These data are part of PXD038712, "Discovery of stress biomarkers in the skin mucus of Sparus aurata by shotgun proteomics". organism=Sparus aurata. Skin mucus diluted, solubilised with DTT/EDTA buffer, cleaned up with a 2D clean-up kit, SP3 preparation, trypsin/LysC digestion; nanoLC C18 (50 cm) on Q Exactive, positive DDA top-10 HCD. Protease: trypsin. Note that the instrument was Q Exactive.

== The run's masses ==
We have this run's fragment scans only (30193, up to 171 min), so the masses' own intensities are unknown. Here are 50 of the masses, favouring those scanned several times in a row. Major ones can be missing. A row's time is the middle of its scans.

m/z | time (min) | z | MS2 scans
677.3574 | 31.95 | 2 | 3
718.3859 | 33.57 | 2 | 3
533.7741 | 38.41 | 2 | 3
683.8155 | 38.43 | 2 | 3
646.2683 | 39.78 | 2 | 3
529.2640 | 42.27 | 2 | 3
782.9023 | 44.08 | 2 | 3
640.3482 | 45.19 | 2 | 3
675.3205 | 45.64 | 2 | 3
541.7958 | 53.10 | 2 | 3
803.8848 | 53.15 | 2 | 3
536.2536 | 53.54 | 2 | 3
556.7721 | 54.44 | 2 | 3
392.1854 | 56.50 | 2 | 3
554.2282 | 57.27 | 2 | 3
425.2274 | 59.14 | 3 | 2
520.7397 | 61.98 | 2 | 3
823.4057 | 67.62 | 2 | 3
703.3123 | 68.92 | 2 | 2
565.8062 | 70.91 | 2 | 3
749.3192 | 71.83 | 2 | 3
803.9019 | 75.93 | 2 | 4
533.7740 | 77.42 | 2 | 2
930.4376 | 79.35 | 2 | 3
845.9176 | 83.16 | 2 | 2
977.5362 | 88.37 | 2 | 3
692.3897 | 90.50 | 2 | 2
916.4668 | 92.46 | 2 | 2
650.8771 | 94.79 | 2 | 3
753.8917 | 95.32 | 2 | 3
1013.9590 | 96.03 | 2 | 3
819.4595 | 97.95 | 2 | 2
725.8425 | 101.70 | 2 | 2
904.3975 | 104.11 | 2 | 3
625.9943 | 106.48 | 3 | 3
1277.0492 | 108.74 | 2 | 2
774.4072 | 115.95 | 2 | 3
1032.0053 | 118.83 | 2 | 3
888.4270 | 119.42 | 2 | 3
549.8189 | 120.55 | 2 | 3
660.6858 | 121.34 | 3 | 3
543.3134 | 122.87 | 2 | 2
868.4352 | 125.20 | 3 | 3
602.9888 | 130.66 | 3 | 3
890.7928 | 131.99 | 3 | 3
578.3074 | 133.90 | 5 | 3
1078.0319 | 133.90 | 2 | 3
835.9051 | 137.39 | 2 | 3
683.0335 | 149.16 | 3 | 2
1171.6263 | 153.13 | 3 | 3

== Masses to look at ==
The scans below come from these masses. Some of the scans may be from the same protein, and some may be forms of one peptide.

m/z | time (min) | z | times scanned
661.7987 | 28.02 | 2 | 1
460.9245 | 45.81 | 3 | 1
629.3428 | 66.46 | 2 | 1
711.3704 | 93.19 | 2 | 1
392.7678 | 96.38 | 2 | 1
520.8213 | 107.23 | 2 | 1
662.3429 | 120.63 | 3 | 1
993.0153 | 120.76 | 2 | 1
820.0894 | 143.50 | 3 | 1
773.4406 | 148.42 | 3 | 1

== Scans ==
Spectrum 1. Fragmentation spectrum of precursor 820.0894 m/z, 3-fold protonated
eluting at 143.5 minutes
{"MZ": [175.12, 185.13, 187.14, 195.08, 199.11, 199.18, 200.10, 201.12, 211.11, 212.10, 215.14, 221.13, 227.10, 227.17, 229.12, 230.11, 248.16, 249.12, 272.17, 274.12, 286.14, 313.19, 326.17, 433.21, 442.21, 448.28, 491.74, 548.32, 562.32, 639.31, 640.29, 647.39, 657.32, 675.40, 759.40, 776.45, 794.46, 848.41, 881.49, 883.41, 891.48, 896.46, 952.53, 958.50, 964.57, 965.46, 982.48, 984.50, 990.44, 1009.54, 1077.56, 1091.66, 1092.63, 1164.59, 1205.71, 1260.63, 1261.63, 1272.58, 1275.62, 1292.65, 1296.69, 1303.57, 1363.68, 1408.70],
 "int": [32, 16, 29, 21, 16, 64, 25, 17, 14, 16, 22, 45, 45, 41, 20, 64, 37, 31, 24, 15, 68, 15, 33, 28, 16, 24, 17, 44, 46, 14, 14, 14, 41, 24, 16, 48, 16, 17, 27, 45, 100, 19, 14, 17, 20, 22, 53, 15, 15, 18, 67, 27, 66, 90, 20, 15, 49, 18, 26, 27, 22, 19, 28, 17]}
Assignments: 248.16 is y2 | 448.28 is y4 | 562.32 is y5 | 675.40 is y6 | 776.45 is y7 | 891.48 is y8 | 1077.56 is y9 | 1164.59 is y10 | 1292.65 is y11 | 1363.68 is y12 | 227.17 is b2 | 657.32 is b6 | 883.41 is b8 | 982.48 is b9 | 1275.62 is y11-NH3 | 639.31 is b6-H2O | 640.29 is b6-NH3 | 965.46 is b9-NH3 | 199.18 is a2 | 185.13 is internal LA | 199.11 is internal PE-CO | 200.10 is internal AQ | 201.12 is internal SI | 211.11 is internal EV-H2O | 212.10 is internal NP | 227.10 is internal PE | 229.12 is internal EV | 274.12 is internal SW | 313.19 is internal LAQ | 326.17 is internal PEV
Suggested sequence: LLNDSNPEVLAQSWDTINSITK (confidence 99%)
Probable co-eluting peptide: TLTDAHQLNYDPHNPFDLC(cam)AASFVPLYR, 4+, precursor 819.65. Ions: 175.12 is y1 | 215.14 is b2 | 548.32 is y4 | 647.39 is y5 | 794.46 is y6 | 881.49 is y7 | 952.53 is y8 | 1272.58 is b11

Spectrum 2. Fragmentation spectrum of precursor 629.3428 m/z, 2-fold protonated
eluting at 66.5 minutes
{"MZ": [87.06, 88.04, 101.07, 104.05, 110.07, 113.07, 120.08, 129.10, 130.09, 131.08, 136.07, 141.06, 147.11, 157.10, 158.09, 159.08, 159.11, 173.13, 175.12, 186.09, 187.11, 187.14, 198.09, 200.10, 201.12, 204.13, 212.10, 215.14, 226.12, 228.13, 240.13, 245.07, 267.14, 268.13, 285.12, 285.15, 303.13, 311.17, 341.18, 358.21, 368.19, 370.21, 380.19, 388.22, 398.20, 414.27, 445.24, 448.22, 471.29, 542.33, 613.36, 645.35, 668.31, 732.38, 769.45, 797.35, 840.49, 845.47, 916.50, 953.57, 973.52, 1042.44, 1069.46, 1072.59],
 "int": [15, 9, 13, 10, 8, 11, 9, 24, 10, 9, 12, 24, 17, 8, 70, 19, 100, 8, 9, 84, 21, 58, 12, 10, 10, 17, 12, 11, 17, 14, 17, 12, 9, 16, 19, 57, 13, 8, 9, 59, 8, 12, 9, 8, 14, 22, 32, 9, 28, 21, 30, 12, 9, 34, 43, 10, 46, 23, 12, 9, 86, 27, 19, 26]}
Assignments: 147.11 is y1 | 358.21 is y3 | 445.24 is y4 | 645.35 is y6 | 732.38 is y7 | 845.47 is y8 | 916.50 is y9 | 973.52 is y10 | 1072.59 is y11 | 186.09 is b2 | 285.15 is b3 | 129.10 is y1-H2O | 130.09 is y1-NH3 | 341.18 is y3-NH3 | 267.14 is b3-H2O | 268.13 is b3-NH3 | 87.06 is a1 | 158.09 is a2 | 157.10 is internal VG | 173.13 is internal LS-CO | 201.12 is internal LS | 212.10 is internal PN | 228.13 is internal AVG
Suggested sequence: NAVGALSSLSPNK (confidence 99%)
Probable co-eluting peptide: GTGSIAGVAAGPLGK, 2+, precursor 628.35. Ions: 159.08 is b2 | 204.13 is y2 | 303.13 is b4 | 414.27 is y4 | 471.29 is y5 | 542.33 is y6 | 613.36 is y7 | 769.45 is y9 | 840.49 is y10 | 953.57 is y11

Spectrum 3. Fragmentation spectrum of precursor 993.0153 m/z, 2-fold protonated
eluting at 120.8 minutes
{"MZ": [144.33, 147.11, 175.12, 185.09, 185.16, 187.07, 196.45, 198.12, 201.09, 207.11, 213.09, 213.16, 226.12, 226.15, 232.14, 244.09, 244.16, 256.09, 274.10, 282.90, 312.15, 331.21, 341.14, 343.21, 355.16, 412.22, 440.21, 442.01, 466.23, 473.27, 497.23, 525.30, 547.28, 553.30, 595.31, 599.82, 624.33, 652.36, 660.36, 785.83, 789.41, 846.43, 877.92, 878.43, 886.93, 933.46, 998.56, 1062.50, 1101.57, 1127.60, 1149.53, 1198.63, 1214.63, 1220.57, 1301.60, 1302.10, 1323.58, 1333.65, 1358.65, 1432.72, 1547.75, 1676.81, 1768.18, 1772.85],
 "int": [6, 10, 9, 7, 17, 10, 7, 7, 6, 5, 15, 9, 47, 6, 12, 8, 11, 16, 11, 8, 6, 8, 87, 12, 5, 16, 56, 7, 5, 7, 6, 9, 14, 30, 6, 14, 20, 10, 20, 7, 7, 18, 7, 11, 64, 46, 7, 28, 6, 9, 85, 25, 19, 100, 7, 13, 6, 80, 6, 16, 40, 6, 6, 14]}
Assignments: 175.12 is y1 | 232.14 is y2 | 331.21 is y3 | 547.28 is y5 | 660.36 is y6 | 789.41 is y7 | 846.43 is y8 | 933.46 is y9 | 1062.50 is y10 | 1149.53 is y11 | 1220.57 is y12 | 1333.65 is y13 | 1432.72 is y14 | 1547.75 is y15 | 1772.85 is y17 | 886.93 is y17(2+) | 213.16 is b2 | 553.30 is b5 | 652.36 is b6 | 877.92 is y17-H2O(2+) | 185.16 is a2 | 525.30 is a5 | 187.07 is internal GE | 198.12 is internal PQ-CO | 226.12 is internal PQ | 244.09 is internal QD | 256.09 is internal ESG-H2O | 274.10 is internal ESG | 341.14 is internal PQD | 440.21 is internal PQDV | 624.33 is internal PQDVLA | 878.43 is y17-H2O(2+) M+1
Suggested sequence: VLPQDVLASESGELSEVGR (confidence 99%)

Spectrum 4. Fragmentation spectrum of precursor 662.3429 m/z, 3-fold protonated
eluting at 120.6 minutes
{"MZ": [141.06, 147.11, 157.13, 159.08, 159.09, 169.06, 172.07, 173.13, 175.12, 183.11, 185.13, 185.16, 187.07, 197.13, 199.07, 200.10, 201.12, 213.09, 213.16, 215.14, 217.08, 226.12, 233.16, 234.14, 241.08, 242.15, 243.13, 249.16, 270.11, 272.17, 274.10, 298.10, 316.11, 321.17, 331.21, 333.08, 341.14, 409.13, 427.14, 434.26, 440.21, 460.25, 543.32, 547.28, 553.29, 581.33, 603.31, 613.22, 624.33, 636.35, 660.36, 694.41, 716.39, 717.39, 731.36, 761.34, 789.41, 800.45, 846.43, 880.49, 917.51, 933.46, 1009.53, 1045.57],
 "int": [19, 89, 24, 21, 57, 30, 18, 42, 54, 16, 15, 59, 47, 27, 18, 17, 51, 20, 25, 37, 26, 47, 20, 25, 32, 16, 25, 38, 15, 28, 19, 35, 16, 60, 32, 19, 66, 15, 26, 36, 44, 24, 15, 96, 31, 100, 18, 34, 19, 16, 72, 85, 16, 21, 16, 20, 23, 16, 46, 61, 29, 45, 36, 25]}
Same neutral mass as scan 3, in a different charge state and at about the same time. Shared peaks include that scan's b5, y1, y3, y5, y6, y7, y8 and y9.
Assignments: 175.12 is y1 | 331.21 is y3 | 460.25 is y4 | 547.28 is y5 | 660.36 is y6 | 789.41 is y7 | 846.43 is y8 | 933.46 is y9 | 213.16 is b2 | 553.29 is b5 | 185.16 is a2 | 274.10 is internal ESG | 341.14 is internal PQD | 440.21 is internal PQDV | 624.33 is internal PQDVLA
Suggested sequence: VLPQDVLASESGELSEVGR (confidence 99%)
Probable co-eluting peptide: EGEEWIFLSSK, 2+, precursor 662.82. Ions: 147.11 is y1 | 187.07 is b2 | 234.14 is y2 | 316.11 is b3 | 321.17 is y3 | 434.26 is y4 | 581.33 is y5 | 694.41 is y6 | 880.49 is y7 | 1009.53 is y8

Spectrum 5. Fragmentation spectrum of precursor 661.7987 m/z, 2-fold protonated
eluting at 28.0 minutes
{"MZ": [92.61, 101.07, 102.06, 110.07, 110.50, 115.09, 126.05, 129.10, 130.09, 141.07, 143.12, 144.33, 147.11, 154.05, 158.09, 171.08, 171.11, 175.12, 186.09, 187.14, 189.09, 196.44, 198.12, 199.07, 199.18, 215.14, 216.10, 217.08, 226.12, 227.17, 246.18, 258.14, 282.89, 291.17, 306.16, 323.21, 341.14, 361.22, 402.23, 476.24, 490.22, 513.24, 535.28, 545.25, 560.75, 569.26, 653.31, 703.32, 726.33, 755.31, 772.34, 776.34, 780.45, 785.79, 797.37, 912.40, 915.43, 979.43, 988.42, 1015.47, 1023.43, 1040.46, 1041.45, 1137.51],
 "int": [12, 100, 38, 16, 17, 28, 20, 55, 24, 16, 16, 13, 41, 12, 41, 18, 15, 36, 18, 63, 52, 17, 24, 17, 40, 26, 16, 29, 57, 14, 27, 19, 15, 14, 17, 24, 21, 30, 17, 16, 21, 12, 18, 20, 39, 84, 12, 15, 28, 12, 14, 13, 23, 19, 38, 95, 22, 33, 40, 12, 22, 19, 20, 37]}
Assignments: 175.12 is y1 | 361.22 is y3 | 476.24 is y4 | 726.33 is y6 | 797.37 is y7 | 912.40 is y8 | 1040.46 is y9 | 1137.51 is y10 | 569.26 is y10(2+) | 186.09 is b2 | 1023.43 is y9-NH3 | 560.75 is y10-NH3(2+) | 158.09 is a2 | 341.14 is internal PQD | 101.07 is Imm-Q | 1041.45 is y9 M+1
Suggested sequence: NAPQDASYDSVR (confidence 90%)

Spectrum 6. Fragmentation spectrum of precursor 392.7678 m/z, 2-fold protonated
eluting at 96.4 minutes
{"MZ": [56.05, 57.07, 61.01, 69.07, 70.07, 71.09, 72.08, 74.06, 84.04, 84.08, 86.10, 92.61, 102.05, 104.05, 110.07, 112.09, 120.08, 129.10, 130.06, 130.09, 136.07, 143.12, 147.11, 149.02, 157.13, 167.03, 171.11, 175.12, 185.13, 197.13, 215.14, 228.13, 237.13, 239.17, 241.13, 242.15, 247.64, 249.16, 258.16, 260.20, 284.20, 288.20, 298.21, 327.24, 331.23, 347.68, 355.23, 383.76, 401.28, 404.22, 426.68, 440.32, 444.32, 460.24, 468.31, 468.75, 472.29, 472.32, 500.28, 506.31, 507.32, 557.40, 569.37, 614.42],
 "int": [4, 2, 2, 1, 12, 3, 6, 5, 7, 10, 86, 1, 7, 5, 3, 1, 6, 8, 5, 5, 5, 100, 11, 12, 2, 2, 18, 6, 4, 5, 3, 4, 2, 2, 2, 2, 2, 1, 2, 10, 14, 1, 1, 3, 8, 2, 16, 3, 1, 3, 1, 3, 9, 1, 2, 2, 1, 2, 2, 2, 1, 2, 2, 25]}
Assignments: 147.11 is y1 | 260.20 is y2 | 331.23 is y3 | 444.32 is y4 | 557.40 is y5 | 614.42 is y6 | 171.11 is b2 | 228.13 is b3 | 129.10 is y1-H2O | 130.09 is y1-NH3 | 507.32 is b6-H2O | 143.12 is a2 | 383.76 is precursor-H2O(2+) | 157.13 is internal LA-CO | 185.13 is internal LA | 284.20 is internal LGI | 298.21 is internal ILA | 355.23 is internal GILA | 84.08 is Imm-K-NH3 | 86.10 is Imm-L/I
Suggested sequence: GLGILALK (confidence 99%)

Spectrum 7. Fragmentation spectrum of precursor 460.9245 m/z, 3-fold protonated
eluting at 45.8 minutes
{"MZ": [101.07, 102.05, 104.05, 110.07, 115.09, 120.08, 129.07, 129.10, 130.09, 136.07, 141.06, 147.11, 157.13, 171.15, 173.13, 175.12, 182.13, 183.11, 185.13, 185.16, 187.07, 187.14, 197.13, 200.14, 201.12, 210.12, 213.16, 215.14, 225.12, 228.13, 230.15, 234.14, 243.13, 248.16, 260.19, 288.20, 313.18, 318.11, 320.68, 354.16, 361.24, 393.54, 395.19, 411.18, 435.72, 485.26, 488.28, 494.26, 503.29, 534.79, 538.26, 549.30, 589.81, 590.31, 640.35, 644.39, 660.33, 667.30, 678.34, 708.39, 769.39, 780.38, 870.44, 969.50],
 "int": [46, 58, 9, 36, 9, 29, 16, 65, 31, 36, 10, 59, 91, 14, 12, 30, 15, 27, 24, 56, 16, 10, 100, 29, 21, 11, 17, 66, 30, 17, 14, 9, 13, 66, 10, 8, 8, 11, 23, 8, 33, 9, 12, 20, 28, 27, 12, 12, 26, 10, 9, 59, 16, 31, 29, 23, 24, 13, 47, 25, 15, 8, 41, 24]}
Assignments: 175.12 is y1 | 288.20 is y2 | 503.29 is y4 | 640.35 is y5 | 320.68 is y5(2+) | 769.39 is y6 | 870.44 is y7 | 435.72 is y7(2+) | 969.50 is y8 | 485.26 is y8(2+) | 534.79 is y9(2+) | 185.13 is b2 | 313.18 is b3 | 589.81 is y10-H2O(2+) | 590.31 is y10-NH3(2+) | 157.13 is a2 | 101.07 is Imm-Q | 102.05 is Imm-E | 110.07 is Imm-H
Suggested sequence: ALQVVTEHSQLR (confidence 99%)

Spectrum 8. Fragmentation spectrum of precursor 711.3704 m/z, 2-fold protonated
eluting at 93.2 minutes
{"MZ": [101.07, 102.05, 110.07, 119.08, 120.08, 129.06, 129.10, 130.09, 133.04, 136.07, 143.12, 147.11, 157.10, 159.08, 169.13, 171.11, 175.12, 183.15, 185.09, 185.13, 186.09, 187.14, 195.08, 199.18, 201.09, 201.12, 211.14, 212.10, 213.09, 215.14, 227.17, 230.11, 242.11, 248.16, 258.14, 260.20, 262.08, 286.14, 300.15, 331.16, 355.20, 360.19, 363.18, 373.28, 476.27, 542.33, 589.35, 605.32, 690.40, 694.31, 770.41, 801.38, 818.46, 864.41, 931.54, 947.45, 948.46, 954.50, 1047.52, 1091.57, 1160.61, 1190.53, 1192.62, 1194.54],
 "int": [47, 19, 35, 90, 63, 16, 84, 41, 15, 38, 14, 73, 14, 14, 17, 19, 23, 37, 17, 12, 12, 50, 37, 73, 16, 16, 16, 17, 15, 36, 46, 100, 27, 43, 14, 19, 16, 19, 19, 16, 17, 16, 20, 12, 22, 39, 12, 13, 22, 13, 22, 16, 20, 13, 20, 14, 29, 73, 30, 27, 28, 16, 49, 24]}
Assignments: 147.11 is y1 | 248.16 is y2 | 363.18 is y3 | 476.27 is y4 | 589.35 is y5 | 690.40 is y6 | 818.46 is y7 | 931.54 is y8 | 1091.57 is y9 | 1192.62 is y10 | 230.11 is b2 | 331.16 is b3 | 129.10 is y1-H2O | 130.09 is y1-NH3 | 212.10 is b2-H2O | 213.09 is b2-NH3 | 101.07 is Imm-Q | 133.04 is Imm-C(cam)
Suggested sequence: TQTC(cam)LQTLLDTK (confidence 99%)

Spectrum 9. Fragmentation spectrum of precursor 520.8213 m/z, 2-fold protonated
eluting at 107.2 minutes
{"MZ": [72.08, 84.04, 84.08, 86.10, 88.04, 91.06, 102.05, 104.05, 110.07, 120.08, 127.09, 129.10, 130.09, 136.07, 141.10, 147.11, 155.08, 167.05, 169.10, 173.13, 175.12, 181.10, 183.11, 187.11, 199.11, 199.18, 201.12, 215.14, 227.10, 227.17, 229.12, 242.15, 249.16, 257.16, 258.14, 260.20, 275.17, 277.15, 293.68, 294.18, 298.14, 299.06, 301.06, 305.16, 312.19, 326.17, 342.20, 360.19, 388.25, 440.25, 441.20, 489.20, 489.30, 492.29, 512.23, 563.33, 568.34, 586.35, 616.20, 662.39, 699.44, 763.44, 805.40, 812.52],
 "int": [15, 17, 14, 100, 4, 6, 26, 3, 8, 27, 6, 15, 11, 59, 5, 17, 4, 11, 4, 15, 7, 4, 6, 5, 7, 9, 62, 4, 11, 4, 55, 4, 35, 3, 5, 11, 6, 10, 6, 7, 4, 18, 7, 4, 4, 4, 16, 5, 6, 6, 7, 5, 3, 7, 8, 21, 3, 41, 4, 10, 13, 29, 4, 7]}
Assignments: 147.11 is y1 | 275.17 is y2 | 388.25 is y3 | 489.30 is y4 | 586.35 is y5 | 293.68 is y5(2+) | 699.44 is y6 | 812.52 is y7 | 229.12 is b2 | 342.20 is b3 | 129.10 is y1-H2O | 130.09 is y1-NH3 | 257.16 is y2-H2O | 258.14 is y2-NH3 | 568.34 is y5-H2O | 88.04 is a1 | 201.12 is a2 | 181.10 is internal PT-H2O | 199.11 is internal PT | 199.18 is internal LL-CO | 215.14 is internal TL | 227.17 is internal LL | 242.15 is internal LQ | 294.18 is internal LPT-H2O | 312.19 is internal LPT | 440.25 is internal PTLQ | 84.04 is Imm-Q-NH3 | 84.08 is Imm-K-NH3 | 86.10 is Imm-L/I
Suggested sequence: DLLLPTLQK (confidence 99%)

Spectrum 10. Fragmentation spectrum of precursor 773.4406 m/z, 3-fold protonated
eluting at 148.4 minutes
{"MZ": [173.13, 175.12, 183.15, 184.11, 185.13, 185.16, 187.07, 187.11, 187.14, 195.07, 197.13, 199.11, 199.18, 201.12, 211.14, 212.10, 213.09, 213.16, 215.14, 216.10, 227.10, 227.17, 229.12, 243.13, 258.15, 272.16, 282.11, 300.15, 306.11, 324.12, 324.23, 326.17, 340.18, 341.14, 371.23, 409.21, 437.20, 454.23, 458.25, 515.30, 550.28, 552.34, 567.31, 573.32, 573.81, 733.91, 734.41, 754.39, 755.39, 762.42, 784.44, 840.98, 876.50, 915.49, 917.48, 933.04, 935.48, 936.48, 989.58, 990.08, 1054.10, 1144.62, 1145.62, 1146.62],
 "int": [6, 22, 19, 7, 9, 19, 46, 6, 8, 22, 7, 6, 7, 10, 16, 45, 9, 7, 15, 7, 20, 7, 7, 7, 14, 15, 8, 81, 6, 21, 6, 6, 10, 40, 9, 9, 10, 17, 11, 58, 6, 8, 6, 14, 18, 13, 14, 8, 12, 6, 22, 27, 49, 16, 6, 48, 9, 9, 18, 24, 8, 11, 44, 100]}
Assignments: 175.12 is y1 | 515.30 is y4 | 258.15 is y4(2+) | 915.49 is y8 | 458.25 is y8(2+) | 733.91 is y13(2+) | 784.44 is y14(2+) | 840.98 is y15(2+) | 876.50 is y16(2+) | 933.04 is y17(2+) | 989.58 is y18(2+) | 1054.10 is y19(2+) | 212.10 is b2 | 341.14 is b3 | 454.23 is b4 | 567.31 is b5 | 195.07 is b2-NH3 | 324.12 is b3-NH3 | 437.20 is b4-NH3 | 550.28 is b5-NH3 | 184.11 is a2 | 183.15 is internal PI-CO | 185.13 is internal LA | 187.07 is internal DA | 187.14 is internal IT-CO | 197.13 is internal IT-H2O | 199.11 is internal TP | 199.18 is internal IL-CO | 201.12 is internal LD-CO | 211.14 is internal PI | 213.09 is internal DP | 215.14 is internal IT | 227.10 is internal PE | 227.17 is internal IL | 229.12 is internal LD | 243.13 is internal EI | 300.15 is internal LDA | 324.23 is internal PIL | 340.18 is internal PEI | 552.34 is internal PILLD | 734.41 is y13(2+) M+1 | 990.08 is y18(2+) M+1
Suggested sequence: NPEILAITPILLDALTDPSRR (confidence 99%)

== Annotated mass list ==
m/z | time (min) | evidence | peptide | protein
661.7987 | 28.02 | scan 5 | NAPQDASYDSVR | GCN1
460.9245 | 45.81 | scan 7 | ALQVVTEHSQLR | GCN1
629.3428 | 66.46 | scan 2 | NAVGALSSLSPNK | GCN1
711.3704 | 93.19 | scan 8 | TQTC(cam)LQTLLDTK | GCN1
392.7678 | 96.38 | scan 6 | GLGILALK | GCN1
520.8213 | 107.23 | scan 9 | DLLLPTLQK | GCN1
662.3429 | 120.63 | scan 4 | VLPQDVLASESGELSEVGR | GCN1
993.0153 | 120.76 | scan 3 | VLPQDVLASESGELSEVGR | GCN1
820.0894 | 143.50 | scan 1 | LLNDSNPEVLAQSWDTINSITK | GCN1
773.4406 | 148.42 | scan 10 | NPEILAITPILLDALTDPSRR | GCN1

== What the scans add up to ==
- Scans 1, 2, 3, 4, 5, 6, 7, 8, 9 and 10: 9 peptides of GCN1 activator of EIF2AK4 (GCN1, A0A671VNW3). These scans cover residues 255-263, 605-623, 713-725, 993-1004, 1291-1302, 1393-1400, 1557-1589 and 2184-2205 of its 2656 residues.